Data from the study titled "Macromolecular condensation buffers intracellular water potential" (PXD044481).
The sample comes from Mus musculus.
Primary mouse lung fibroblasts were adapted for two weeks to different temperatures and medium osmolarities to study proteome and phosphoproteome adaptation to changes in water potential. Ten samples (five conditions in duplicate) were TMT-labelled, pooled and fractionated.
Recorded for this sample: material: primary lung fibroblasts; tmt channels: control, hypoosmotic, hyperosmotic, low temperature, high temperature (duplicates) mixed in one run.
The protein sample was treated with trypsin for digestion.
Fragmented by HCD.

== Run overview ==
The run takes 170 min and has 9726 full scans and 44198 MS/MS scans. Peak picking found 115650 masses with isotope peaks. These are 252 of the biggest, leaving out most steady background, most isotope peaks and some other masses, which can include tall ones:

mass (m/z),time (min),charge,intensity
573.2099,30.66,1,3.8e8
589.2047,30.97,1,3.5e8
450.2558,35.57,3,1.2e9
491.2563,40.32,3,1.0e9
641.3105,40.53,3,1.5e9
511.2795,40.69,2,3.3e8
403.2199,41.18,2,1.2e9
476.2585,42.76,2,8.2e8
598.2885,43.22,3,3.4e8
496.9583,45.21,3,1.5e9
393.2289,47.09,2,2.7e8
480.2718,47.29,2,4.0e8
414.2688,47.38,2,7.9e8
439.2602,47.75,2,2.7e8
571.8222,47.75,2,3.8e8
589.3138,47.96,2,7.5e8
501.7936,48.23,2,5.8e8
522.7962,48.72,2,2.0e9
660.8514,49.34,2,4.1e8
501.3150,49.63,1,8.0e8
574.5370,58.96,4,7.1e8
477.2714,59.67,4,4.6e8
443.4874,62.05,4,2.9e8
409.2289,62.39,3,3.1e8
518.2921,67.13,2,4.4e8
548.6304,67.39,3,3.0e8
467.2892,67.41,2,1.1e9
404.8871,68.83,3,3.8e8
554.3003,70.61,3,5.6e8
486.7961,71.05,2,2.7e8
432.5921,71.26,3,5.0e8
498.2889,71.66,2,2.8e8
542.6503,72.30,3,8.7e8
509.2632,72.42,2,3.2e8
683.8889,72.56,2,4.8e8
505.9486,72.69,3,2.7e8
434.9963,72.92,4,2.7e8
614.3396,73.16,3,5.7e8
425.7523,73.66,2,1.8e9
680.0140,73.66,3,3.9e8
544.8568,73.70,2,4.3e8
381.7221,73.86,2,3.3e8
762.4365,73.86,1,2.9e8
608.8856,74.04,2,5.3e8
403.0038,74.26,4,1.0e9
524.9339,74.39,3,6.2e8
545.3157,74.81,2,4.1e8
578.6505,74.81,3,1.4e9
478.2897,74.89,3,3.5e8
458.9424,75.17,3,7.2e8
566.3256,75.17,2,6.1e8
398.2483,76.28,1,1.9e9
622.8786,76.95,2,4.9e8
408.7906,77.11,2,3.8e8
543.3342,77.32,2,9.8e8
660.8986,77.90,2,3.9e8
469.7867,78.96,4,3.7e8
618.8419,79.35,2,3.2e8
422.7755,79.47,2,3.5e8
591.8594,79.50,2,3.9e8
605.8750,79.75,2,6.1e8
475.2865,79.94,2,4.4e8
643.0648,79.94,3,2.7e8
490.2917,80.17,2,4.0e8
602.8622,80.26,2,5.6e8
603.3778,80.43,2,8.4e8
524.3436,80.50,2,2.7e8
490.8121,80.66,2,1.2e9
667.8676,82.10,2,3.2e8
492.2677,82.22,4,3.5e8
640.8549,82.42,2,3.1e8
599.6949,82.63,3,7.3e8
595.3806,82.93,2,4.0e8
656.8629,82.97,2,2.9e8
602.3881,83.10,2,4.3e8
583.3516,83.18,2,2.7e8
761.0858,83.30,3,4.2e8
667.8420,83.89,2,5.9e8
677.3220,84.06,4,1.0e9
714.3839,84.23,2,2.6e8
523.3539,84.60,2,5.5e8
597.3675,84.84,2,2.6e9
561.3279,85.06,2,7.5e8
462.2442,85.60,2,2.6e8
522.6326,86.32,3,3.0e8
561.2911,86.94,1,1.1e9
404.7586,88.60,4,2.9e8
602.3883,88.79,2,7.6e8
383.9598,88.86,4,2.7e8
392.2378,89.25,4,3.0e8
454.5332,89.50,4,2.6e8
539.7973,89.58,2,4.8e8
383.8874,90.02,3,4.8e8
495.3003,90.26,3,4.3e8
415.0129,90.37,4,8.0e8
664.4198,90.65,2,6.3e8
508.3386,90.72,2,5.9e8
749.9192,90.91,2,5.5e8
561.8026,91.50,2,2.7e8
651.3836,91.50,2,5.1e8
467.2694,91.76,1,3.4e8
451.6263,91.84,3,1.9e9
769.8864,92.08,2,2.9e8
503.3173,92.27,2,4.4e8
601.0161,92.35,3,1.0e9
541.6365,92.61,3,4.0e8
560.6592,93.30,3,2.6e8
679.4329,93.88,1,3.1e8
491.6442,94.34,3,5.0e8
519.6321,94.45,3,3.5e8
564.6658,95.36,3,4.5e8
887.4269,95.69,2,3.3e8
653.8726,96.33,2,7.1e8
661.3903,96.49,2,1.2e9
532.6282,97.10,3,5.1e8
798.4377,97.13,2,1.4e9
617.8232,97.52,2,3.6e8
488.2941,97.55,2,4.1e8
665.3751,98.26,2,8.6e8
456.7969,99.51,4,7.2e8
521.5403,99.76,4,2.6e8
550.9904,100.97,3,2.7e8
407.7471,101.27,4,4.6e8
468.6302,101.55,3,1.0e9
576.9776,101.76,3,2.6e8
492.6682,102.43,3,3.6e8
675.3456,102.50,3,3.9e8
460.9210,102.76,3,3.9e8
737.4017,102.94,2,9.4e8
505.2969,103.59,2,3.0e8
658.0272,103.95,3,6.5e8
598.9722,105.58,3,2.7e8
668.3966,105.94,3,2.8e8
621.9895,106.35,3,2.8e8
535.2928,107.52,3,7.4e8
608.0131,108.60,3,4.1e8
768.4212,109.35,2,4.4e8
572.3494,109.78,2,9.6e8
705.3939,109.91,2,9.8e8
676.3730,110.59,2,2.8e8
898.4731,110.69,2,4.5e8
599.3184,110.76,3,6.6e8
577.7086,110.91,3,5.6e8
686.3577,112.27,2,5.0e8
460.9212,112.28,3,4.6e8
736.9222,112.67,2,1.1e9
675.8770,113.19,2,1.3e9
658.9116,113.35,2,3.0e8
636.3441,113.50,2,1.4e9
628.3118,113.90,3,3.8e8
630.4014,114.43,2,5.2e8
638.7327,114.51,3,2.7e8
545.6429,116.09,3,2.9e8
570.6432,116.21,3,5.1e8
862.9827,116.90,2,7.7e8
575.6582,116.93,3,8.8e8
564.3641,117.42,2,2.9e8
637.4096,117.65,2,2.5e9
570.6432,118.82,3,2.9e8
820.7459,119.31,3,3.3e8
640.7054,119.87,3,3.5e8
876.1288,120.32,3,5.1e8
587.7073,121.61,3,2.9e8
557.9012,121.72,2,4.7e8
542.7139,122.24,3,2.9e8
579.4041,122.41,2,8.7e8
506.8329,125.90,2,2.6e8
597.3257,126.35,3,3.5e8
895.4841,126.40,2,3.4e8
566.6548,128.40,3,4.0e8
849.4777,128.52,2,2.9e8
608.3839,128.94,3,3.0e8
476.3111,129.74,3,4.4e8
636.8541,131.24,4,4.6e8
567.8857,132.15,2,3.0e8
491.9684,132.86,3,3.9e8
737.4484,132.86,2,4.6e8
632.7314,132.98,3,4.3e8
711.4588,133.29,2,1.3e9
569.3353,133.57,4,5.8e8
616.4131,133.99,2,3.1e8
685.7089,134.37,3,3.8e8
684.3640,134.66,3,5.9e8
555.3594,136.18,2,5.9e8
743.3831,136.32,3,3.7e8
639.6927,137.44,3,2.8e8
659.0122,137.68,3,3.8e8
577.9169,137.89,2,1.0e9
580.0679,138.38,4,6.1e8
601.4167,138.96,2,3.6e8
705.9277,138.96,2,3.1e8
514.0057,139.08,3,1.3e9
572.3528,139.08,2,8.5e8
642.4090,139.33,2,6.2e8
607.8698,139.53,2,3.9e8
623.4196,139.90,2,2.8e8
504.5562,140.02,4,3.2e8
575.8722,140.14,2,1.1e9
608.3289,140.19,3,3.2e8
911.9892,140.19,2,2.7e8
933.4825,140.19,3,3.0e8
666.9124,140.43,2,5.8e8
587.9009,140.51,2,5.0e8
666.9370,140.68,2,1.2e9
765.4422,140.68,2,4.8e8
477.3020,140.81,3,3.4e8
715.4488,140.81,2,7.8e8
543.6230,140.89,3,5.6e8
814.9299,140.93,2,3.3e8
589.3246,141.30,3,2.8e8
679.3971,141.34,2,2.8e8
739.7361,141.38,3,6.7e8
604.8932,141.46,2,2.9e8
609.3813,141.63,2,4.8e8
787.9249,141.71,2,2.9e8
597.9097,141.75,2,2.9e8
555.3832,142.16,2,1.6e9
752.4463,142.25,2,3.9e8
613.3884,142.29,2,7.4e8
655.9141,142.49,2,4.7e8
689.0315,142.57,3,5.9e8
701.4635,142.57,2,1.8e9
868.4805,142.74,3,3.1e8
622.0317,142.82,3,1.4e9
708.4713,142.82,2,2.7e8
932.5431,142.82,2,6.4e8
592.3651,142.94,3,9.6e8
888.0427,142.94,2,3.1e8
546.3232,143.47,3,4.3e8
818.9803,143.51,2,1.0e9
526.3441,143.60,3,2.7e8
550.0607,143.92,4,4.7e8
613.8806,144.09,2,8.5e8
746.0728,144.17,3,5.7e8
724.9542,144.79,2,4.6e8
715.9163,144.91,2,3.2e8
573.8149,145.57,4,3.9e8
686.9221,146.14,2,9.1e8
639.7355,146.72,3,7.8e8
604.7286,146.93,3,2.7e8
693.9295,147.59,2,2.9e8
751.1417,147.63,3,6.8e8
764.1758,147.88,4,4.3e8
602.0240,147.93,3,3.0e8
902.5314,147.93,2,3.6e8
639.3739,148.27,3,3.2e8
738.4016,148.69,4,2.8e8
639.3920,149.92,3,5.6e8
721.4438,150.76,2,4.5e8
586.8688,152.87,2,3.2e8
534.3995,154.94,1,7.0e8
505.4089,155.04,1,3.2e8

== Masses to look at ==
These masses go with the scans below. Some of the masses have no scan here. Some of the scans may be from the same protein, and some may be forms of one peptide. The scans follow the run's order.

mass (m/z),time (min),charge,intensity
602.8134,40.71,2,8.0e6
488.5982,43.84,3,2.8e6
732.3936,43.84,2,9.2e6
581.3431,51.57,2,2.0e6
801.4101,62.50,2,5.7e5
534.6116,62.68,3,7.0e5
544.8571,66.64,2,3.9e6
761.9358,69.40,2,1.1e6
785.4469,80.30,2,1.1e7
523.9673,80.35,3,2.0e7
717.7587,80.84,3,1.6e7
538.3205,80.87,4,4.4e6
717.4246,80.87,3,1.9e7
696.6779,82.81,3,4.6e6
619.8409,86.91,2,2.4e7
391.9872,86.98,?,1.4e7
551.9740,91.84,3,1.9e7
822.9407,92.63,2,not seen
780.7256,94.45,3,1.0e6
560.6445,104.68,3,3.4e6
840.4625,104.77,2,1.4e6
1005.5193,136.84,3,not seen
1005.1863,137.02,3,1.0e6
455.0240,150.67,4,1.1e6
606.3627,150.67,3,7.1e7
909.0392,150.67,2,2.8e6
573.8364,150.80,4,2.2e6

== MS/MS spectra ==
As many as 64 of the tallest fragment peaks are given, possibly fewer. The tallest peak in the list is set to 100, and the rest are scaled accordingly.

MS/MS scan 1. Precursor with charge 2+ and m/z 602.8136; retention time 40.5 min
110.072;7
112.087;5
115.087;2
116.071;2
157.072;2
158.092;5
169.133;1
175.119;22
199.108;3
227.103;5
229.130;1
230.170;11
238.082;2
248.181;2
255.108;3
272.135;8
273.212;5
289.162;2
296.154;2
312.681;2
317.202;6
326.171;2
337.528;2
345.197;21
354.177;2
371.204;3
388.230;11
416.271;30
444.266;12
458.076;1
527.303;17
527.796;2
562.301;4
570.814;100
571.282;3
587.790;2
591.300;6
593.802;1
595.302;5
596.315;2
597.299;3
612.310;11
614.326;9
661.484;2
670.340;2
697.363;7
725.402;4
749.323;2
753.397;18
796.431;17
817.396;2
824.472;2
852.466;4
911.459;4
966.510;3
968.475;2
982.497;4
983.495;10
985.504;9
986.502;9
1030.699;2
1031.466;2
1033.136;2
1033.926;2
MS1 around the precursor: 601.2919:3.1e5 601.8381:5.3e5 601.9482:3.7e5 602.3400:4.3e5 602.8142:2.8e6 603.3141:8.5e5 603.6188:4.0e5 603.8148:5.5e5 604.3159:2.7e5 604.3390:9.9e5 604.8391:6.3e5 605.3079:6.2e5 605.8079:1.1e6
Annotation: 175.119 is y1+ +R, 289.162 is y2+ +N, 388.230 is y3+ +V, 614.326 is y5+ +PE, 345.197 is b1+ +(tmt)-D, 444.266 is b2+ +V, 591.300 is b3+ +M(ox), 817.396 is b5+ +PE, 158.092 is y1-NH3+, 272.135 is y2-NH3+, 371.204 is y3-NH3+, 596.315 is y5-H2O+, 597.299 is y5-NH3+, 697.363 is y6-CH4SO+, 796.431 is y7-CH4SO+, 527.303 is b3-CH4SO+, 670.340 is b4-H2O+, 753.397 is b5-CH4SO+, 852.466 is b6-CH4SO+, 966.510 is b7-CH4SO+, 317.202 is a1+, 416.271 is a2+, 570.814 is prec-CH4SO++, 593.802 is prec-H2O++, 326.171 is int(PEV), 112.087 is immonium R-NH3, 230.170 is whole tag
Best candidate: (tmt)-DVM(ox)PEVNR (near certain)
Protein: Glucose-6-phosphate isomerase (Gpi, P06745)

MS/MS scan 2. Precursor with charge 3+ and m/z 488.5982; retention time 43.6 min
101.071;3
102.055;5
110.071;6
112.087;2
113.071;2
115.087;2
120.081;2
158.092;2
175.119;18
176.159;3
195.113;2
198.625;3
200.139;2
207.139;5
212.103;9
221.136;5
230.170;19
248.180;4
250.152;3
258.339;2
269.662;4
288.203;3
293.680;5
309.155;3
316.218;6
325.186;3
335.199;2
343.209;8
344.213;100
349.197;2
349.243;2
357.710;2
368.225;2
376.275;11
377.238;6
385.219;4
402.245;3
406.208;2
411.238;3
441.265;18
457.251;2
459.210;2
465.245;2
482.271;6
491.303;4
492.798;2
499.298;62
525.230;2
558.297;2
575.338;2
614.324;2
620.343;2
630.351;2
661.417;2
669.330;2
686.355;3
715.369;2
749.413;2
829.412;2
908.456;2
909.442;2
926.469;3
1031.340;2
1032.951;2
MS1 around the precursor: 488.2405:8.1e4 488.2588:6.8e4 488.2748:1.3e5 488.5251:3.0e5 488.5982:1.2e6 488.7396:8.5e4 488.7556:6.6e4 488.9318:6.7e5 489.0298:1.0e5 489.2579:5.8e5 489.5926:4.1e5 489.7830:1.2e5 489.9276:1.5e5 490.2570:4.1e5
Annotation: 175.119 is y1+ +R, 288.203 is y2+ +L, 402.245 is y3+ +N, 499.298 is y4+ +P, 250.152 is y4++, 614.324 is y5+ +D, 715.369 is y6+ +T, 829.412 is y7+ +N, 926.469 is y8+ +P, 344.213 is b1+ +(tmt)-N, 441.265 is b2+ +P, 749.413 is b5+ +PPN, 158.092 is y1-NH3+, 385.219 is y3-NH3+, 482.271 is y4-NH3+, 406.208 is y7-H2O++, 908.456 is y8-H2O+, 909.442 is y8-NH3+, 316.218 is a1+, 195.113 is int(PP), 212.103 is int(PN), 309.155 is int(PPN), 325.186 is int(PNL), 525.230 is int(PPNTD), 112.087 is immonium R-NH3, 230.170 is whole tag
Best candidate: (tmt)-NPPPNTDPNLR (near certain)
Protein: Far upstream element (FUSE) binding protein 3 (Fubp3, Q3TIX6)

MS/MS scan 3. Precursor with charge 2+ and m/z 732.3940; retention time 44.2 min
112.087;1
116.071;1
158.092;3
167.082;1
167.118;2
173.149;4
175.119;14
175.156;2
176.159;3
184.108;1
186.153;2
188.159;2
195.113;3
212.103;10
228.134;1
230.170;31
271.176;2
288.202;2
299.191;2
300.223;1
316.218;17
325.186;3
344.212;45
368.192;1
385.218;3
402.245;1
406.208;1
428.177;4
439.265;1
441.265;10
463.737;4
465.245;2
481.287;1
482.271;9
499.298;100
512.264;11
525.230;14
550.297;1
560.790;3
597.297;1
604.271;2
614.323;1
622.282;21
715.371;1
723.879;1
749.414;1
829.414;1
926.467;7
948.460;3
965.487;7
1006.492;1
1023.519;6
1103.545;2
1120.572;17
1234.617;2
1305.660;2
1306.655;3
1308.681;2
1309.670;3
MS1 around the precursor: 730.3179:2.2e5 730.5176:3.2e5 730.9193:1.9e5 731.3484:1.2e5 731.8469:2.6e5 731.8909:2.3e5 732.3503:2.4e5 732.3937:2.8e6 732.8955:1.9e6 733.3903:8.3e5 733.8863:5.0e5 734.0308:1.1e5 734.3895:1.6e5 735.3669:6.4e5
Same neutral mass as scan 2, in a different charge state. Shared peaks include scan 2's y1+, y2+, y3+, y4+, y5+, y6+, y7+ and y8+.
Annotation: 175.119 is y1+ +R, 288.202 is y2+ +L, 402.245 is y3+ +N, 499.298 is y4+ +P, 614.323 is y5+ +D, 715.371 is y6+ +T, 829.414 is y7+ +N, 926.467 is y8+ +P, 463.737 is y8++, 1023.519 is y9+ +P, 512.264 is y9++, 1120.572 is y10+ +P, 560.790 is y10++, 344.212 is b1+ +(tmt)-N, 441.265 is b2+ +P, 749.414 is b5+ +PPN, 965.487 is b7+ +TD, 158.092 is y1-NH3+, 271.176 is y2-NH3+, 385.218 is y3-NH3+, 481.287 is y4-H2O+, 482.271 is y4-NH3+, 597.297 is y5-NH3+, 406.208 is y7-H2O++, 1006.492 is y9-NH3+, 1103.545 is y10-NH3+, 948.460 is b7-NH3+, 316.218 is a1+, 723.879 is prec-NH3++, 167.118 is int(PP-CO), 184.108 is int(PN-CO), 195.113 is int(PP), 212.103 is int(PN), 228.134 is int(NL), 325.186 is int(PNL), 428.177 is int(PNTD), 525.230 is int(PPNTD), 622.282 is int(PPPNTD), 112.087 is immonium R-NH3, 230.170 is whole tag
Best candidate: (tmt)-NPPPNTDPNLR (near certain)
Protein: Far upstream element (FUSE) binding protein 3 (Fubp3, Q3TIX6)

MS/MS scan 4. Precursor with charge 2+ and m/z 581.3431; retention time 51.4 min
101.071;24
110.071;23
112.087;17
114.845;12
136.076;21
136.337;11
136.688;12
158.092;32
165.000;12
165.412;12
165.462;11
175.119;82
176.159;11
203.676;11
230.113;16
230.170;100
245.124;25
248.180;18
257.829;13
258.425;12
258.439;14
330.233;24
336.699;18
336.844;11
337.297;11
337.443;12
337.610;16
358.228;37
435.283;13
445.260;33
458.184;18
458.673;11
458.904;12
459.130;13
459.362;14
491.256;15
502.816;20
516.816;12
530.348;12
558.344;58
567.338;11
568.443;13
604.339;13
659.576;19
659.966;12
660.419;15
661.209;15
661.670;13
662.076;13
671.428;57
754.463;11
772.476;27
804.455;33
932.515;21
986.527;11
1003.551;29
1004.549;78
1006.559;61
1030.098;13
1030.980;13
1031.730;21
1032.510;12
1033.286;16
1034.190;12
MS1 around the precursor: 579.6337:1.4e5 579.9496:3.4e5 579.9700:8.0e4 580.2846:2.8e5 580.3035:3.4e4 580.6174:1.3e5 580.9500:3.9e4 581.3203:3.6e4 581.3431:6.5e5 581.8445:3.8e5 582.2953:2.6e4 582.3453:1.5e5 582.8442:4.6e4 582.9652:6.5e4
Annotation: 175.119 is y1+ +R, 491.256 is y4+ +TQS, 604.339 is y5+ +L, 804.455 is y7+ +SL, 358.228 is b1+ +(tmt)-Q, 445.260 is b2+ +S, 558.344 is b3+ +L, 671.428 is b4+ +L, 772.476 is b5+ +T, 158.092 is y1-NH3+, 245.124 is y2-NH3+, 754.463 is b5-H2O+, 330.233 is a1+, 530.348 is a3+, 101.071 is immonium Q, 112.087 is immonium R-NH3, 230.170 is whole tag
Best candidate: (tmt)-QSLLTQSR (near certain)
Protein: Protein TANC1 (Tanc1, Q0VGY8)

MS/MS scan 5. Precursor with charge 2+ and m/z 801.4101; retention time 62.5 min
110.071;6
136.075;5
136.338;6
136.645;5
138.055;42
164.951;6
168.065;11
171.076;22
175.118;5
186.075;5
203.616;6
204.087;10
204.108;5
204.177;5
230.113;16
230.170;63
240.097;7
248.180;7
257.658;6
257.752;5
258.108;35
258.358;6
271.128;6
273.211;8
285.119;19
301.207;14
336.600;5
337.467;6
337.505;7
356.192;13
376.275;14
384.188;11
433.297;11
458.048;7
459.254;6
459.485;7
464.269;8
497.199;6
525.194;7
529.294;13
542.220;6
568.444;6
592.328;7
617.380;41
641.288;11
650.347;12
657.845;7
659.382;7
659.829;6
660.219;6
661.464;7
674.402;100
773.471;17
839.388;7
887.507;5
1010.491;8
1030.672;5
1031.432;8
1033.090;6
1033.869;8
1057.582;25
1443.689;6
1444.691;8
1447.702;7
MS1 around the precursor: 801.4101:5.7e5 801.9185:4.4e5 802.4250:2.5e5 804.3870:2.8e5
Annotation: 376.275 is y1+ +K(tmt), 650.347 is y3+ +C(cam)N, 1010.491 is y6+ +C(cam)SI, 301.207 is b1+ +(tmt)-A, 464.269 is b2+ +Y, 592.328 is b3+ +Q, 839.388 is b5+ +C(cam)S, 273.211 is a1+, 136.075 is immonium Y, 230.170 is whole tag
Best candidate: (tmt)-AYQC(cam)SIC(cam)NK(tmt) (very likely)
Protein: Zinc finger and BTB domain-containing protein 20 (Zbtb20, Q8K0L9)

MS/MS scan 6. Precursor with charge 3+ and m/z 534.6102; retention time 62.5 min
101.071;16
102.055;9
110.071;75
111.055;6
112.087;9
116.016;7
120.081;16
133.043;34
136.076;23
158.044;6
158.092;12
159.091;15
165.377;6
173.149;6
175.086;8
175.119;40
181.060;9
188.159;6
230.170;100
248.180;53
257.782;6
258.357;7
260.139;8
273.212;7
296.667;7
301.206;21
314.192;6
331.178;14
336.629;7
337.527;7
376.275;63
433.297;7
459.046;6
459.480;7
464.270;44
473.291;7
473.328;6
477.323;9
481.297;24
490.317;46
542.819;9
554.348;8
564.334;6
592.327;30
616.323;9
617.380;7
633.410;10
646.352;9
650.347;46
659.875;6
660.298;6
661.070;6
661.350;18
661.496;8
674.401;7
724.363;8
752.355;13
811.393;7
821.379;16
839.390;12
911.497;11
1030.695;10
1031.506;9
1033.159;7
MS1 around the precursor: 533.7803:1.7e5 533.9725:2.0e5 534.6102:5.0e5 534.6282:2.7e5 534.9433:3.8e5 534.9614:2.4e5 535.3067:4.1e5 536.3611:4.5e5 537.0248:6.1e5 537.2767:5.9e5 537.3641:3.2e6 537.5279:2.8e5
The same neutral mass as scan 5, at another charge and at about the same time. Shared peaks include scan 5's b1+, b2+, b3+, b5+, y1+ and y3+.
Annotation: 376.275 is y1+ +K(tmt), 490.317 is y2+ +N, 650.347 is y3+ +C(cam), 301.206 is b1+ +(tmt)-A, 464.270 is b2+ +Y, 592.327 is b3+ +Q, 752.355 is b4+ +C(cam), 839.390 is b5+ +S, 473.291 is y2-NH3+, 821.379 is b5-H2O+, 273.212 is a1+, 564.334 is a3+, 724.363 is a4+, 811.393 is a5+, 101.071 is immonium Q, 133.043 is immonium C(cam), 136.076 is immonium Y, 230.170 is whole tag
Best candidate: (tmt)-AYQC(cam)SIC(cam)NK(tmt) (near certain)
Protein: Zinc finger and BTB domain-containing protein 20 (Zbtb20, Q8K0L9)

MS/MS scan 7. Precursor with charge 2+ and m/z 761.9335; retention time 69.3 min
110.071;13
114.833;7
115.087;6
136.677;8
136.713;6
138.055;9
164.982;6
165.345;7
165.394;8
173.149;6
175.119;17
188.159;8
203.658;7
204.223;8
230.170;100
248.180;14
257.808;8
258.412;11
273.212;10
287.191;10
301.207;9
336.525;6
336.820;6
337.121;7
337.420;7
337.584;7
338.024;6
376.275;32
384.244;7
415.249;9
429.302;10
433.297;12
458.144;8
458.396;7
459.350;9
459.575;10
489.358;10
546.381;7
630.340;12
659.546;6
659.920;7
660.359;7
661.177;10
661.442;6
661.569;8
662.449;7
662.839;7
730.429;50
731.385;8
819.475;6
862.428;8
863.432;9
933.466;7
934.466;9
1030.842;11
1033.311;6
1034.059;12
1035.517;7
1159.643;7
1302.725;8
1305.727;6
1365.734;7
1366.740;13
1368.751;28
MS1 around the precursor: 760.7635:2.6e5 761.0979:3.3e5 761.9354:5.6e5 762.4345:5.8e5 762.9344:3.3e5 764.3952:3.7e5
Annotation: 376.275 is y1+ +K(tmt), 489.358 is y2+ +L, 661.442 is y4+ +AT, 287.191 is b1+ +(tmt)-G, 415.249 is b2+ +Q, 630.340 is b4+ +SQ, 731.385 is b5+ +T, 862.428 is b6+ +M, 933.466 is b7+ +A, 230.170 is whole tag
Best candidate: (tmt)-GQSQTMATLK(tmt) (very likely)
Protein: Protein canopy homolog 4 (Cnpy4, Q8BQ47)

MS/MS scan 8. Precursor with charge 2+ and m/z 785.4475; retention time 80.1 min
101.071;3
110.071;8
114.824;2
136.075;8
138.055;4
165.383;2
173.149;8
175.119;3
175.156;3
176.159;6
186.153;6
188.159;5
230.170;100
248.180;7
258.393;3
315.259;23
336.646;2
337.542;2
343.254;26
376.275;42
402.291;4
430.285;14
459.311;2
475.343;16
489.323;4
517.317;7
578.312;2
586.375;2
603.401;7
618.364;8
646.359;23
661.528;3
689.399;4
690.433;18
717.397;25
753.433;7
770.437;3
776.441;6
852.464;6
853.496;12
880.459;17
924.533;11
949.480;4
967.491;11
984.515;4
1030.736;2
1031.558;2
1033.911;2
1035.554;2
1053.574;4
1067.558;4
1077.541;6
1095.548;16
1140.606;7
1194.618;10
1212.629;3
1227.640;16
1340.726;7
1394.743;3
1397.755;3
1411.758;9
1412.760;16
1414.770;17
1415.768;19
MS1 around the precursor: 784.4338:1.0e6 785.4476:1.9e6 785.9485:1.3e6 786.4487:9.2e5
Annotation: 376.275 is y1+ +K(tmt), 475.343 is y2+ +V, 603.401 is y3+ +Q, 690.433 is y4+ +S, 853.496 is y5+ +Y, 924.533 is y6+ +A, 1053.574 is y7+ +E, 1140.606 is y8+ +S, 1227.640 is y9+ +S, 343.254 is b1+ +(tmt)-L, 430.285 is b2+ +S, 517.317 is b3+ +S, 646.359 is b4+ +E, 717.397 is b5+ +A, 880.459 is b6+ +Y, 967.491 is b7+ +S, 1095.548 is b8+ +Q, 1194.618 is b9+ +V, 586.375 is y3-NH3+, 949.480 is b7-H2O+, 1077.541 is b8-H2O+, 315.259 is a1+, 402.291 is a2+, 489.323 is a3+, 618.364 is a4+, 689.399 is a5+, 852.464 is a6+, 1067.558 is a8+, 776.441 is prec-H2O++, 101.071 is immonium Q, 136.075 is immonium Y, 230.170 is whole tag
Best candidate: (tmt)-LSSEAYSQVK(tmt) (near certain)
Protein: RNA cytosine C(5)-methyltransferase NSUN2 (Nsun2, Q1HFZ0)

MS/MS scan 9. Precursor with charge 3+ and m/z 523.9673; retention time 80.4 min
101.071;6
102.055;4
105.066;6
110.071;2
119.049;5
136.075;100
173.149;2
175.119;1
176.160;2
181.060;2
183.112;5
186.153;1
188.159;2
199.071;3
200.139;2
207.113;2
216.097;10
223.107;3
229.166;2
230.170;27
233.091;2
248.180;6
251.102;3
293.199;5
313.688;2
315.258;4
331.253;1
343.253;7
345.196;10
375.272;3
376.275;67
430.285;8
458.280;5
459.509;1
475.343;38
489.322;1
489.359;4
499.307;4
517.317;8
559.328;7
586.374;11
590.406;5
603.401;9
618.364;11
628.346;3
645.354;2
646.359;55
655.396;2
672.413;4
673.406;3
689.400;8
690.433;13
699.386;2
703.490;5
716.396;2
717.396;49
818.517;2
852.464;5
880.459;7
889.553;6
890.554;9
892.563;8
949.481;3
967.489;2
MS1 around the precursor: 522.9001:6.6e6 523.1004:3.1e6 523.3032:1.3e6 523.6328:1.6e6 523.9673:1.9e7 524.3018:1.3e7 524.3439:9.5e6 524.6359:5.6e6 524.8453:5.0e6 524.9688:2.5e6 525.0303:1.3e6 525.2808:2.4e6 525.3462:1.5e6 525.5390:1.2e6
Same neutral mass as scan 8, in a different charge state and at about the same time. Recurring here: scan 8's b4+, b5+, b6+, b7+, y1+, y2+, y3+ and y4+.
Annotation: 376.275 is y1+ +K(tmt), 475.343 is y2+ +V, 603.401 is y3+ +Q, 690.433 is y4+ +S, 343.253 is b1+ +(tmt)-L, 430.285 is b2+ +S, 517.317 is b3+ +S, 646.359 is b4+ +E, 717.396 is b5+ +A, 880.459 is b6+ +Y, 967.489 is b7+ +S, 586.374 is y3-NH3+, 673.406 is y4-NH3+, 499.307 is b3-H2O+, 628.346 is b4-H2O+, 699.386 is b5-H2O+, 949.481 is b7-H2O+, 315.258 is a1+, 489.322 is a3+, 618.364 is a4+, 689.400 is a5+, 852.464 is a6+, 216.097 is int(SQ), 223.107 is int(YS-CO), 233.091 is int(YS-H2O), 251.102 is int(YS), 101.071 is immonium Q, 102.055 is immonium E, 136.075 is immonium Y, 230.170 is whole tag
Best candidate: (tmt)-LSSEAYSQVK(tmt) (near certain)
Protein: RNA cytosine C(5)-methyltransferase NSUN2 (Nsun2, Q1HFZ0)

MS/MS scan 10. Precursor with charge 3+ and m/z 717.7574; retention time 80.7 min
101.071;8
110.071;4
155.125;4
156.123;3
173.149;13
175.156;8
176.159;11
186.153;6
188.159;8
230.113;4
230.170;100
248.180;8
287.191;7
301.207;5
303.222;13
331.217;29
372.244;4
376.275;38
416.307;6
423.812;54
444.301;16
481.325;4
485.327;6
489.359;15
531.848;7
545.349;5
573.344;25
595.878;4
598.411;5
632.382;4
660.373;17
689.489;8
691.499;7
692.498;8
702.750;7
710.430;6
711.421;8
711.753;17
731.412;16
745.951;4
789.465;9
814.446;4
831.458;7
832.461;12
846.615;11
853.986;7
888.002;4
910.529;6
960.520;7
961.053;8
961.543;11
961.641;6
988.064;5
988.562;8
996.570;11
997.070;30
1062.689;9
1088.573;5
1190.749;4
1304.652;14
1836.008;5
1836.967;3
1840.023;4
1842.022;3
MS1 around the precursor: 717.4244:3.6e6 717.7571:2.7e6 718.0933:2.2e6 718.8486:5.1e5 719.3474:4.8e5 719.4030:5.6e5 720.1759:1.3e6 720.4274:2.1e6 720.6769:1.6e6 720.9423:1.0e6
Annotation: 376.275 is y1+ +K(tmt), 489.359 is y2+ +L, 846.615 is y3+ +K(tmt), 423.812 is y3++, 961.641 is y4+ +D, 481.325 is y4++, 1062.689 is y5+ +T, 531.848 is y5++, 1190.749 is y6+ +Q, 595.878 is y6++, 710.430 is y8++ +TQ, 745.951 is y9++ +A, 789.465 is y10++ +S, 853.986 is y11++ +E, 910.529 is y12++ +I, 331.217 is b1+ +(tmt)-T, 444.301 is b2+ +I, 573.344 is b3+ +E, 660.373 is b4+ +S, 731.412 is b5+ +A, 832.461 is b6+ +T, 960.520 is b7+ +Q, 1088.573 is b8+ +Q, 1304.652 is b10+ +TD, 831.458 is b11++ +K(tmt), 888.002 is b12++ +L, 814.446 is b6-H2O+, 303.222 is a1+, 416.307 is a2+, 545.349 is a3+, 632.382 is a4+, 711.421 is prec-H2O+++, 711.753 is prec-NH3+++, 230.113 is int(TQ), 101.071 is immonium Q, 230.170 is whole tag
Best candidate: (tmt)-TIESATQQTDK(tmt)LK(tmt) via the M+1 peak (near certain)
Protein: Signal recognition particle subunit SRP72 (Srp72, F8VQC1)

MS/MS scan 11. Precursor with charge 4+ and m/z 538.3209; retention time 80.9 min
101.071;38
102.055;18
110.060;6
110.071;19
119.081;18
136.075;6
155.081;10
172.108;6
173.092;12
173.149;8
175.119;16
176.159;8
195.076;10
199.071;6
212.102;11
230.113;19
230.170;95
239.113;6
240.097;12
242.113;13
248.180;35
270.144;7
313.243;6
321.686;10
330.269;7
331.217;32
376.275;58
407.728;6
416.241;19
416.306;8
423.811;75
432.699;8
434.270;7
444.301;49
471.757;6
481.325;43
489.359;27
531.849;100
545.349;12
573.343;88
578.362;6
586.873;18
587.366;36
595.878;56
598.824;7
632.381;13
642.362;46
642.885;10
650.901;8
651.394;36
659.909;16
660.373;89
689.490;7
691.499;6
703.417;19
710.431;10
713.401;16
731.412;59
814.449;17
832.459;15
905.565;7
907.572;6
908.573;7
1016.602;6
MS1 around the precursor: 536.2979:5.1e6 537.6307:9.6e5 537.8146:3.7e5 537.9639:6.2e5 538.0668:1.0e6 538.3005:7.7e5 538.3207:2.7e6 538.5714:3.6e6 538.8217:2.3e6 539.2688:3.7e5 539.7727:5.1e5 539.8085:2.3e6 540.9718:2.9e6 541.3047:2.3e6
Annotation: 376.275 is y1+ +K(tmt), 489.359 is y2+ +L, 423.811 is y3++ +K(tmt), 481.325 is y4++ +D, 531.849 is y5++ +T, 595.878 is y6++ +Q, 659.909 is y7++ +Q, 710.431 is y8++ +T, 331.217 is b1+ +(tmt)-T, 444.301 is b2+ +I, 573.343 is b3+ +E, 660.373 is b4+ +S, 731.412 is b5+ +A, 832.459 is b6+ +T, 586.873 is y6-H2O++, 587.366 is y6-NH3++, 650.901 is y7-H2O++, 651.394 is y7-NH3++, 642.362 is b4-H2O+, 713.401 is b5-H2O+, 814.449 is b6-H2O+, 416.306 is a2+, 545.349 is a3+, 632.381 is a4+, 703.417 is a5+, 155.081 is int(AT-H2O), 173.092 is int(AT), 212.102 is int(TQ-H2O), 230.113 is int(TQ), 101.071 is immonium Q, 102.055 is immonium E, 230.170 is whole tag
Best candidate: (tmt)-TIESATQQTDK(tmt)LK(tmt) (near certain)
Protein: Signal recognition particle subunit SRP72 (Srp72, F8VQC1)

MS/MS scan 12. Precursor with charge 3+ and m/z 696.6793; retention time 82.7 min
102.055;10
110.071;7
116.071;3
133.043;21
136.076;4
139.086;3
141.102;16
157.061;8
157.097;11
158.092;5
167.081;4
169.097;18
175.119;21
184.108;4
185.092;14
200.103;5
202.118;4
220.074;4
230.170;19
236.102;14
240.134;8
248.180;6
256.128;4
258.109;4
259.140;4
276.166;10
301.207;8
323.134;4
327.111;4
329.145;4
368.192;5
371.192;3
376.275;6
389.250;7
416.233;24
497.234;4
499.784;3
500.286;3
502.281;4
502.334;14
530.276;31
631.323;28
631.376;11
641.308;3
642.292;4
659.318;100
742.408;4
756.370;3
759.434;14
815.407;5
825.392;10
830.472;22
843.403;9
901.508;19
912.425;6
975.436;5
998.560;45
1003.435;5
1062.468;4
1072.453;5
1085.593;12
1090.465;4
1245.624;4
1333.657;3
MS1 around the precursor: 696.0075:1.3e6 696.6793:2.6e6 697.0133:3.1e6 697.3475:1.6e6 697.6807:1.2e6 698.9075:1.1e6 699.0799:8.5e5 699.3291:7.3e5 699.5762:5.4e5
Annotation: 175.119 is y1+ +R, 276.166 is y2+ +T, 389.250 is y3+ +L, 502.334 is y4+ +L, 631.376 is y5+ +E, 759.434 is y6+ +Q, 830.472 is y7+ +A, 901.508 is y8+ +A, 998.560 is y9+ +P, 499.784 is y9++, 1085.593 is y10+ +S, 1245.624 is y11+ +C(cam), 301.207 is b1+ +(tmt)-A, 416.233 is b2+ +D, 530.276 is b3+ +N, 659.318 is b4+ +E, 756.370 is b5+ +P, 843.403 is b6+ +S, 1003.435 is b7+ +C(cam), 1090.465 is b8+ +S, 158.092 is y1-NH3+, 259.140 is y2-NH3+, 742.408 is y6-NH3+, 641.308 is b4-H2O+, 642.292 is b4-NH3+, 825.392 is b6-H2O+, 1072.453 is b8-H2O+, 502.281 is a3+, 631.323 is a4+, 815.407 is a6+, 975.436 is a7+, 1062.468 is a8+, 141.102 is int(PA-CO), 157.097 is int(PS-CO), 167.081 is int(PS-H2O), 169.097 is int(PA), 185.092 is int(PS), 200.103 is int(AQ), 240.134 is int(PAA), 256.128 is int(SPA), 258.109 is int(QE), 329.145 is int(AQE), 368.192 is int(PAAQ), 371.192 is int(QEL), 497.234 is int(PAAQE), 102.055 is immonium E, 133.043 is immonium C(cam), 230.170 is whole tag, 500.286 is y9++ isotope
Best candidate: (tmt)-ADNEPSC(cam)SPAAQELLTR (near certain)
Protein: Protein TANC1 (Tanc1, Q0VGY8)

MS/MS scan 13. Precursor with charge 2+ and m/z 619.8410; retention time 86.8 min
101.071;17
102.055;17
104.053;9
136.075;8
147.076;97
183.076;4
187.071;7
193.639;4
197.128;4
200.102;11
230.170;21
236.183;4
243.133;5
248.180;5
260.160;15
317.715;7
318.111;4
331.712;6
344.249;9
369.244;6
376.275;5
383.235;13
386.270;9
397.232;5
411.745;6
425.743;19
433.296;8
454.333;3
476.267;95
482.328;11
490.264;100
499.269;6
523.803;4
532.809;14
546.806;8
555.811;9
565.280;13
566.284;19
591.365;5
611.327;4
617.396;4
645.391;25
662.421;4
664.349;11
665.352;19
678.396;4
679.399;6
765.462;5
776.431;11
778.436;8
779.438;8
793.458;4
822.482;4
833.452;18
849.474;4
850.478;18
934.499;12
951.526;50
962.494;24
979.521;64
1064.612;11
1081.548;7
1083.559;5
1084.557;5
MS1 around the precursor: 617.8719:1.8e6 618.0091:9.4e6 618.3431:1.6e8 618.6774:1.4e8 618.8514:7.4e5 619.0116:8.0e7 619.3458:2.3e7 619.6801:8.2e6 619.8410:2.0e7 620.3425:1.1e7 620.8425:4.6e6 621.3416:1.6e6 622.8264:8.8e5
Annotation: 147.076 is y1+ +Q, 260.160 is y2+ +I, 386.270 is b1+ +(tmt)-R, 662.421 is b3+ +LY, 793.458 is b4+ +M, 397.232 is b4++, 850.478 is b5+ +G, 425.743 is b5++, 979.521 is b6+ +E, 490.264 is b6++, 546.806 is b7++ +I, 243.133 is y2-NH3+, 482.328 is b2-NH3+, 645.391 is b3-NH3+, 776.431 is b4-NH3+, 833.452 is b5-NH3+, 962.494 is b6-NH3+, 765.462 is a4+, 822.482 is a5+, 951.526 is a6+, 611.327 is prec-NH3++, 187.071 is int(GE), 318.111 is int(MGE), 101.071 is immonium Q, 102.055 is immonium E, 104.053 is immonium M, 136.075 is immonium Y, 230.170 is whole tag
Best candidate: (tmt)-RLYMGEIQ (near certain)
Protein: U5 small nuclear ribonucleoprotein 40 kDa protein (Snrnp40, Q6PE01)
Apparently also in the isolation window: (tmt)-GYDVIAQAQSGTGK(tmt)/3 at m/z 618.34, with 376.275 is y1+, 433.296 is y2+, 565.280 is b3+, 591.365 is y4+, 664.349 is b4+, 678.396 is y5+

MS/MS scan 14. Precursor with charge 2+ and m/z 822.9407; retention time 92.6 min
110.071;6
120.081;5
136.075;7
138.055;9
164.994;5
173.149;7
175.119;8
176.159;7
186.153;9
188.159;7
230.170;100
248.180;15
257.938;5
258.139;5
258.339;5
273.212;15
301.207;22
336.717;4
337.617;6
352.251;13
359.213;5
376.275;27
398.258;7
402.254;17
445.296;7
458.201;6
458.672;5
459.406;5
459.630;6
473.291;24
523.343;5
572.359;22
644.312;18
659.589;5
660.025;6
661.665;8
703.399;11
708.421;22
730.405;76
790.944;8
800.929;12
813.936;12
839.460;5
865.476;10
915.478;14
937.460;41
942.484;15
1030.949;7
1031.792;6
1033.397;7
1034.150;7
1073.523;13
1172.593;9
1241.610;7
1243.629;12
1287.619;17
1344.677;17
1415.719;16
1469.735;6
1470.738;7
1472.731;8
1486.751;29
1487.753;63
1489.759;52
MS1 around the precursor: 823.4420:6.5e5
Annotation: 376.275 is y1+ +K(tmt), 523.343 is y2+ +F, 708.421 is y4+ +GQ, 942.484 is y6+ +PD(na), 1073.523 is y7+ +M, 1172.593 is y8+ +V, 1243.629 is y9+ +A, 1344.677 is y10+ +T, 301.207 is b1+ +(tmt)-A, 402.254 is b2+ +T, 473.291 is b3+ +A, 572.359 is b4+ +V, 703.399 is b5+ +M, 937.460 is b7+ +PD(na), 273.212 is a1+, 445.296 is a3+, 813.936 is prec-H2O++, 120.081 is immonium F, 230.170 is whole tag
Best candidate: (tmt)-ATAVMPDGQFK(tmt) plus a sodium ion in place of a proton (+21.982 Da), site not determined (very likely)
Protein: Peroxiredoxin-1 (Prdx1, P35700)

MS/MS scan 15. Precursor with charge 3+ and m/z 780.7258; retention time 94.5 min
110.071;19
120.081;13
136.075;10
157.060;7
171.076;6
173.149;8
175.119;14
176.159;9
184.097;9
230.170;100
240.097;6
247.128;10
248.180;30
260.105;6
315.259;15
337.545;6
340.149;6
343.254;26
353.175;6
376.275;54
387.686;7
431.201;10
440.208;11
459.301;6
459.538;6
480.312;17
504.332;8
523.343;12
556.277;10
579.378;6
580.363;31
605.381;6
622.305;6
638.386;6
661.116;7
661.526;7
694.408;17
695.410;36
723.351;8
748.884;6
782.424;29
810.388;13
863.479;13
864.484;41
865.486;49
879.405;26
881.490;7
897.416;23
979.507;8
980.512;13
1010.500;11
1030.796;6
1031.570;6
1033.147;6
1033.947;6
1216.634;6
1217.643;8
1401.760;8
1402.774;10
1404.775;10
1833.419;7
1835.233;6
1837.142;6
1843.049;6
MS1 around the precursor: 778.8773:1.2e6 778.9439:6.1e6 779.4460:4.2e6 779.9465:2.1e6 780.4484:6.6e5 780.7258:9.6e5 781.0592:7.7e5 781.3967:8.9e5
Annotation: 376.275 is y1+ +K(tmt), 523.343 is y2+ +F, 580.363 is y3+ +G, 782.424 is y5+ +SD, 881.490 is y6+ +V, 622.305 is b4+, 723.351 is b5+ +T, 810.388 is b6+ +S, 897.416 is b7+ +S, 1010.500 is b8+ +L, 863.479 is y6-H2O+, 879.405 is b7-H2O+, 120.081 is immonium F, 230.170 is whole tag
Best candidate: (tmt)-MSSSTSSLTSSSSVSDGFK(tmt) (near certain)
Protein: Protein TANC1 (Tanc1, Q0VGY8)

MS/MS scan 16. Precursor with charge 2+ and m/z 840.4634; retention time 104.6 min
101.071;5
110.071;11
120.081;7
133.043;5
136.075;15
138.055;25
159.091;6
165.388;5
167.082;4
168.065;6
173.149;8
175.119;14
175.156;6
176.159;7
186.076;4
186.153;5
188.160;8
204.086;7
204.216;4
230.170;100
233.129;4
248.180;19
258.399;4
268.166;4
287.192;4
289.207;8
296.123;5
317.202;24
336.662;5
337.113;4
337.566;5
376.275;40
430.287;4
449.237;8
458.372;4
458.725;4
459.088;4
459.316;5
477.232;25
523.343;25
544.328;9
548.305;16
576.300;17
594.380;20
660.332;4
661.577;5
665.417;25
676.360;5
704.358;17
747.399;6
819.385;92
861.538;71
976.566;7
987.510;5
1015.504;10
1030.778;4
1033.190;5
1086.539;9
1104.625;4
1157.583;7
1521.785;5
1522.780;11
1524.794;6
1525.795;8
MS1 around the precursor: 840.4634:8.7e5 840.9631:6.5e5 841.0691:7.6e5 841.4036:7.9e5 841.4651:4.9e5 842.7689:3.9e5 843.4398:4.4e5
Annotation: 376.275 is y1+ +K(tmt), 523.343 is y2+ +F, 594.380 is y3+ +A, 665.417 is y4+ +A, 861.538 is y6+ +PV, 976.566 is y7+ +D, 1104.625 is y8+ +Q, 317.202 is b1+ +(tmt)-S, 477.232 is b2+ +C(cam), 576.300 is b3+ +V, 704.358 is b4+ +Q, 819.385 is b5+ +D, 1015.504 is b7+ +PV, 1086.539 is b8+ +A, 1157.583 is b9+ +A, 289.207 is a1+, 449.237 is a2+, 548.305 is a3+, 676.360 is a4+, 987.510 is a7+, 268.166 is int(PVA), 101.071 is immonium Q, 120.081 is immonium F, 133.043 is immonium C(cam), 230.170 is whole tag
Best candidate: (tmt)-SC(cam)VQDPVAAFK(tmt) (near certain)
Protein: Protein TANC1 (Tanc1, Q0VGY8)

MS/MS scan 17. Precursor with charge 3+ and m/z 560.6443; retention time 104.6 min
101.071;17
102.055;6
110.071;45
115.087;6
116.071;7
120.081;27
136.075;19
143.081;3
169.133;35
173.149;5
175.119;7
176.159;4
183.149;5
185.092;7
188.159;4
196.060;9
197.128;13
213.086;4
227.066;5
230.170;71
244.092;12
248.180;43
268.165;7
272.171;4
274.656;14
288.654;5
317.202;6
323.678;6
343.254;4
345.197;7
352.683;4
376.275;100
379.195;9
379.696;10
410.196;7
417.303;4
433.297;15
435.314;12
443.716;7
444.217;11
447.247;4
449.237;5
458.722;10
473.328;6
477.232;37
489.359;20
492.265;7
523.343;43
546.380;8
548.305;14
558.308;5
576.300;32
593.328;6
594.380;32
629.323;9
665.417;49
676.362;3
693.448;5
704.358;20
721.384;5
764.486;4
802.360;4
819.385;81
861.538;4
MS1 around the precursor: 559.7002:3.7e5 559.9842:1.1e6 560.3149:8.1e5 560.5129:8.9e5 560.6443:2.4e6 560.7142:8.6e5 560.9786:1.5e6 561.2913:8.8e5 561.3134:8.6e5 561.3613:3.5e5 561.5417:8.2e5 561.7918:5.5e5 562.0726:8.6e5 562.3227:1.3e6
The same neutral mass as scan 16, in a different charge state and at about the same time. Recurring here: scan 16's b3+, b4+, b5+, y1+, y2+, y3+, y4+ and y6+.
Annotation: 376.275 is y1+ +K(tmt), 523.343 is y2+ +F, 594.380 is y3+ +A, 665.417 is y4+ +A, 764.486 is y5+ +V, 861.538 is y6+ +P, 317.202 is b1+ +(tmt)-S, 477.232 is b2+ +C(cam), 576.300 is b3+ +V, 704.358 is b4+ +Q, 819.385 is b5+ +D, 802.360 is b5-NH3+, 449.237 is a2+, 548.305 is a3+, 676.362 is a4+, 115.087 is int(AA-CO), 143.081 is int(AA), 169.133 is int(PV-CO), 185.092 is int(DP-CO), 197.128 is int(PV), 213.086 is int(DP), 244.092 is int(QD), 268.165 is int(PVA), 101.071 is immonium Q, 120.081 is immonium F, 230.170 is whole tag
Best candidate: (tmt)-SC(cam)VQDPVAAFK(tmt) (near certain)
Protein: Protein TANC1 (Tanc1, Q0VGY8)

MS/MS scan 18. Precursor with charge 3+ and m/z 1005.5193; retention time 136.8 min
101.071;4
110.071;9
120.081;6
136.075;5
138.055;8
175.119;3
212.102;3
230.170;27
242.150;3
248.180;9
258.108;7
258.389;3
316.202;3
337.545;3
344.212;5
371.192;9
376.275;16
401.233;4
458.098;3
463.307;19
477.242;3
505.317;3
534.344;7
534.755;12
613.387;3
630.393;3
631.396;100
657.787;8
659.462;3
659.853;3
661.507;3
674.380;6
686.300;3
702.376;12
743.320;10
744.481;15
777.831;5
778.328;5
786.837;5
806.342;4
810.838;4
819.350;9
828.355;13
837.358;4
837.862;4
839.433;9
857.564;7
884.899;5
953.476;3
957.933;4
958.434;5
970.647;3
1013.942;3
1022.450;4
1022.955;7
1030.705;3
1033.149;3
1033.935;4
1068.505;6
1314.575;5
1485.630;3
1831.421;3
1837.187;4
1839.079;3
Annotation: 376.275 is y1+ +K(tmt), 463.307 is y2+ +S, 534.344 is y3+ +A, 631.396 is y4+ +P, 316.202 is y4++, 744.481 is y5+ +I, 857.564 is y6+ +L, 970.647 is y7+ +L, 344.212 is b1+ +(tmt)-N, 401.233 is b2+ +G, 702.376 is b5+ +PGF, 839.433 is b6+ +H, 953.476 is b7+ +N, 477.242 is b7++, 1068.505 is b8+ +D, 534.755 is b8++, 1314.575 is b10+ +MD, 657.787 is b10++, 686.300 is b11++ +G, 1485.630 is b12+ +N, 743.320 is b12++, 786.837 is b13++ +S, 837.358 is b14++ +T, 957.933 is b16++ +IQ, 1022.450 is b17++ +E, 613.387 is y4-H2O+, 777.831 is b13-H2O++, 778.328 is b13-NH3++, 828.355 is b14-H2O++, 884.899 is b15-H2O++, 1013.942 is b17-NH3++, 674.380 is a5+, 212.102 is int(GPG), 242.150 is int(IQ), 258.108 is int(QE), 371.192 is int(IQE), 101.071 is immonium Q, 110.071 is immonium H, 120.081 is immonium F, 230.170 is whole tag, 837.862 is b14++ isotope, 958.434 is b16++ isotope, 1022.955 is b17++ isotope
Best candidate: (tmt)-NGPGFHNDMDGNSTIQELLIPASK(tmt) via the M+1 peak (near certain)
Protein: Far upstream element (FUSE) binding protein 3 (Fubp3, Q3TIX6)

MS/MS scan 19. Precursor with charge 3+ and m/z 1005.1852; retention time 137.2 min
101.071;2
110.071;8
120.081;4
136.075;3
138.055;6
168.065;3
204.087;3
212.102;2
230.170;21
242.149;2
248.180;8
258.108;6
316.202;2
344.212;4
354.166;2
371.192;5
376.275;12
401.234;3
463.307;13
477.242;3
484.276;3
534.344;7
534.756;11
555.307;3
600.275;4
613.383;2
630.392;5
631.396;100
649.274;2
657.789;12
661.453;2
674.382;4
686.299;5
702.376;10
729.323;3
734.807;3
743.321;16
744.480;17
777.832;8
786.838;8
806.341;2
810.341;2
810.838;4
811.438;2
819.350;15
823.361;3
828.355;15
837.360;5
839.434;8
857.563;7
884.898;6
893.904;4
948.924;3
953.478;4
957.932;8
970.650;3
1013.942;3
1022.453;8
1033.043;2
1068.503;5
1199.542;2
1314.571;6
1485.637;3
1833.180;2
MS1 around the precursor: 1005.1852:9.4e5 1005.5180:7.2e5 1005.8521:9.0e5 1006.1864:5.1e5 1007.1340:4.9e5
Annotation: 376.275 is y1+ +K(tmt), 463.307 is y2+ +S, 534.344 is y3+ +A, 631.396 is y4+ +P, 316.202 is y4++, 744.480 is y5+ +I, 857.563 is y6+ +L, 970.650 is y7+ +L, 344.212 is b1+ +(tmt)-N, 401.234 is b2+ +G, 555.307 is b4+ +PG, 702.376 is b5+ +F, 839.434 is b6+ +H, 953.478 is b7+ +N, 477.242 is b7++, 1068.503 is b8+ +D, 534.756 is b8++, 1199.542 is b9+ +M, 600.275 is b9++, 1314.571 is b10+ +D, 657.789 is b10++, 686.299 is b11++ +G, 1485.637 is b12+ +N, 743.321 is b12++, 786.838 is b13++ +S, 837.360 is b14++ +T, 893.904 is b15++ +I, 957.932 is b16++ +Q, 1022.453 is b17++ +E, 613.383 is y4-H2O+, 649.274 is b10-NH3++, 734.807 is b12-NH3++, 777.832 is b13-H2O++, 828.355 is b14-H2O++, 884.898 is b15-H2O++, 948.924 is b16-H2O++, 1013.942 is b17-NH3++, 674.382 is a5+, 811.438 is a6+, 212.102 is int(GPG), 242.149 is int(IQ), 258.108 is int(QE), 371.192 is int(IQE), 484.276 is int(IQEL), 101.071 is immonium Q, 110.071 is immonium H, 120.081 is immonium F, 230.170 is whole tag
Best candidate: (tmt)-NGPGFHNDMDGNSTIQELLIPASK(tmt) (near certain)
Protein: Far upstream element (FUSE) binding protein 3 (Fubp3, Q3TIX6)

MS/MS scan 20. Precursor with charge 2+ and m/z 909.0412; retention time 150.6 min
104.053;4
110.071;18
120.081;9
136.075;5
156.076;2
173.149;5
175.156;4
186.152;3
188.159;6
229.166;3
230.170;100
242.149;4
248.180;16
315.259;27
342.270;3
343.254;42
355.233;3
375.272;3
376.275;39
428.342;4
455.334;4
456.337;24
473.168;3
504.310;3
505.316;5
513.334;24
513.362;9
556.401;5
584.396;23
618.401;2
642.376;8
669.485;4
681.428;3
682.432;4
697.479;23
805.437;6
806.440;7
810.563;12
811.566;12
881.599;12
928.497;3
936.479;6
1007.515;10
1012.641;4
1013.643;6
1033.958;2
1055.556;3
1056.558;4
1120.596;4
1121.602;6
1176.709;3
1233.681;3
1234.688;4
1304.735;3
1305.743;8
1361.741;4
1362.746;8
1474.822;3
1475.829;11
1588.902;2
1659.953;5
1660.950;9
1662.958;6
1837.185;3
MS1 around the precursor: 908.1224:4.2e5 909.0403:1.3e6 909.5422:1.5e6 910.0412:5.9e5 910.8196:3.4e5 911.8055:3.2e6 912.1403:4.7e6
Annotation: 376.275 is y1+ +K(tmt), 513.334 is y2+ +H, 642.376 is y3+ +E, 805.437 is y4+ +Y, 936.479 is y5+ +M, 1007.515 is y6+ +A, 1120.596 is y7+ +I, 1233.681 is y8+ +L, 1361.741 is y10+ +GA, 1474.822 is y11+ +L, 343.254 is b1+ +(tmt)-I, 456.337 is b2+ +L, 513.362 is b3+ +G, 584.396 is b4+ +A, 697.479 is b5+ +L, 810.563 is b6+ +I, 881.599 is b7+ +A, 1012.641 is b8+ +M, 1304.735 is b10+ +YE, 315.259 is a1+, 428.342 is a2+, 556.401 is a4+, 669.485 is a5+, 242.149 is int(LGA), 355.233 is int(LGAL), 104.053 is immonium M, 110.071 is immonium H, 136.075 is immonium Y, 230.170 is whole tag, 811.566 is b6+ isotope
Best candidate: (tmt)-ILGALIAMYEHK(tmt) (near certain)
Protein: Glucose-6-phosphate isomerase (Gpi, P06745)

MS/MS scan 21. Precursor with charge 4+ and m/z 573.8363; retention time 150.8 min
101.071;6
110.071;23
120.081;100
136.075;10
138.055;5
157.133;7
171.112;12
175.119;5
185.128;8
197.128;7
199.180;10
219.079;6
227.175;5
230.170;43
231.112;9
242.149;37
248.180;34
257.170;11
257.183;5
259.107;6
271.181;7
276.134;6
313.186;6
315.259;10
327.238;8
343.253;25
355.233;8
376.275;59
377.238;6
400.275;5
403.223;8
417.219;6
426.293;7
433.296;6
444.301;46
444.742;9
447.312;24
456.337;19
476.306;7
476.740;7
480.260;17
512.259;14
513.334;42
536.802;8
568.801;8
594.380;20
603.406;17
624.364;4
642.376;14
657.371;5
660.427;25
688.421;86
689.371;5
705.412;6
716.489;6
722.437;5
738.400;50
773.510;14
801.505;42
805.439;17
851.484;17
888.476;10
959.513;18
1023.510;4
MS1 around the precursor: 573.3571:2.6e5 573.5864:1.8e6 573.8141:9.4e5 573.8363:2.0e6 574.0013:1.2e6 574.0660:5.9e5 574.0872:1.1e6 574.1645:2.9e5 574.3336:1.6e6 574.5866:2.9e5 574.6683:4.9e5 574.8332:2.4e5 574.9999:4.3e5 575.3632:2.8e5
Annotation: 376.275 is y1+ +K(tmt), 513.334 is y2+ +H, 257.170 is y2++, 642.376 is y3+ +E, 805.439 is y4+ +Y, 403.223 is y4++, 476.740 is y5++ +M(ox), 1023.510 is y6+ +A, 512.259 is y6++, 568.801 is y7++ +I, 689.371 is y10++ +GAL, 343.253 is b1+ +(tmt)-L, 444.301 is b2+ +T, 688.421 is b4+ +PF, 801.505 is b5+ +I, 624.364 is y3-H2O+, 888.476 is y5-CH4SO+, 444.742 is y5-CH4SO++, 959.513 is y6-CH4SO+, 480.260 is y6-CH4SO++, 536.802 is y7-CH4SO++, 657.371 is y10-CH4SO++, 426.293 is b2-H2O+, 315.259 is a1+, 660.427 is a4+, 773.510 is a5+, 157.133 is int(AL-CO), 171.112 is int(LG), 185.128 is int(AL), 199.180 is int(IL-CO), 219.079 is int(AM(ox)), 227.175 is int(IL), 242.149 is int(LGA), 355.233 is int(ILGA), 110.071 is immonium H, 120.081 is immonium F, 136.075 is immonium Y, 230.170 is whole tag
Best candidate: (tmt)-LTPFILGALIAM(ox)YEHK(tmt) via the M+1 peak (near certain)
Protein: Glucose-6-phosphate isomerase (Gpi, P06745)

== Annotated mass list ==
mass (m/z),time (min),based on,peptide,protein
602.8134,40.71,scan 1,(tmt)-DVM(ox)PEVNR,Gpi
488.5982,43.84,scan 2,(tmt)-NPPPNTDPNLR,Fubp3
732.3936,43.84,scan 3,(tmt)-NPPPNTDPNLR,Fubp3
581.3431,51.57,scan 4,(tmt)-QSLLTQSR,Tanc1
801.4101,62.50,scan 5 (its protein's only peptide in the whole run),(tmt)-AYQC(cam)SIC(cam)NK(tmt),Zbtb20 (rests on one peptide)
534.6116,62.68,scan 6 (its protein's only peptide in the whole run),(tmt)-AYQC(cam)SIC(cam)NK(tmt),Zbtb20 (rests on one peptide)
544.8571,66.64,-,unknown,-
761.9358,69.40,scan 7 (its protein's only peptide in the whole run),(tmt)-GQSQTMATLK(tmt),Cnpy4 (rests on one peptide)
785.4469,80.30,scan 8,(tmt)-LSSEAYSQVK(tmt),Nsun2
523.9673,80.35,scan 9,(tmt)-LSSEAYSQVK(tmt),Nsun2
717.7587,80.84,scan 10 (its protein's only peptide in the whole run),(tmt)-TIESATQQTDK(tmt)LK(tmt) via the M+1 peak,Srp72 (rests on one peptide)
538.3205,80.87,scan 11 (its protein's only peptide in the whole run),(tmt)-TIESATQQTDK(tmt)LK(tmt),Srp72 (rests on one peptide)
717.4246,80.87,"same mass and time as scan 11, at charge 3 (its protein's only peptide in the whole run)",(tmt)-TIESATQQTDK(tmt)LK(tmt),Srp72 (rests on one peptide)
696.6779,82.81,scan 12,(tmt)-ADNEPSC(cam)SPAAQELLTR,Tanc1
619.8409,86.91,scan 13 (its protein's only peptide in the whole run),(tmt)-RLYMGEIQ,Snrnp40 (rests on one peptide)
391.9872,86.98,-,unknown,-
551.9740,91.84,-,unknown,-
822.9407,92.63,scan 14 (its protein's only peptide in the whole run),(tmt)-ATAVMPDGQFK(tmt) with a sodium ion in place of a proton (+21.982 Da); the site is not settled,Prdx1 (rests on one peptide)
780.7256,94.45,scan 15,(tmt)-MSSSTSSLTSSSSVSDGFK(tmt),Tanc1
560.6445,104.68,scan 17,(tmt)-SC(cam)VQDPVAAFK(tmt),Tanc1
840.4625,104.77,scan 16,(tmt)-SC(cam)VQDPVAAFK(tmt),Tanc1
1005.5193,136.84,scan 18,(tmt)-NGPGFHNDMDGNSTIQELLIPASK(tmt) via the M+1 peak,Fubp3
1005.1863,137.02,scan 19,(tmt)-NGPGFHNDMDGNSTIQELLIPASK(tmt),Fubp3
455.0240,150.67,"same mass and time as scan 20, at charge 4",(tmt)-ILGALIAMYEHK(tmt),Gpi
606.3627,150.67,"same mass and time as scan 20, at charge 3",(tmt)-ILGALIAMYEHK(tmt),Gpi
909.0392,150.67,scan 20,(tmt)-ILGALIAMYEHK(tmt),Gpi
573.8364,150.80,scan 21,(tmt)-LTPFILGALIAM(ox)YEHK(tmt) via the M+1 peak,Gpi

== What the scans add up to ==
- Scans 1, 20 and 21: 3 peptides of Glucose-6-phosphate isomerase (Gpi, P06745). These scans cover residues 117-124 and 482-497 of its 558 residues.
- Scans 2, 3, 18 and 19: 2 peptides of Far upstream element (FUSE) binding protein 3 (Fubp3, Q3TIX6). These scans cover residues 150-173 and 393-403 of its 575 residues.
- Scans 4, 12, 15, 16 and 17: 4 peptides of Protein TANC1 (Tanc1, Q0VGY8). These scans cover residues 70-77, 122-138, 553-563 and 1672-1690 of its 1856 residues.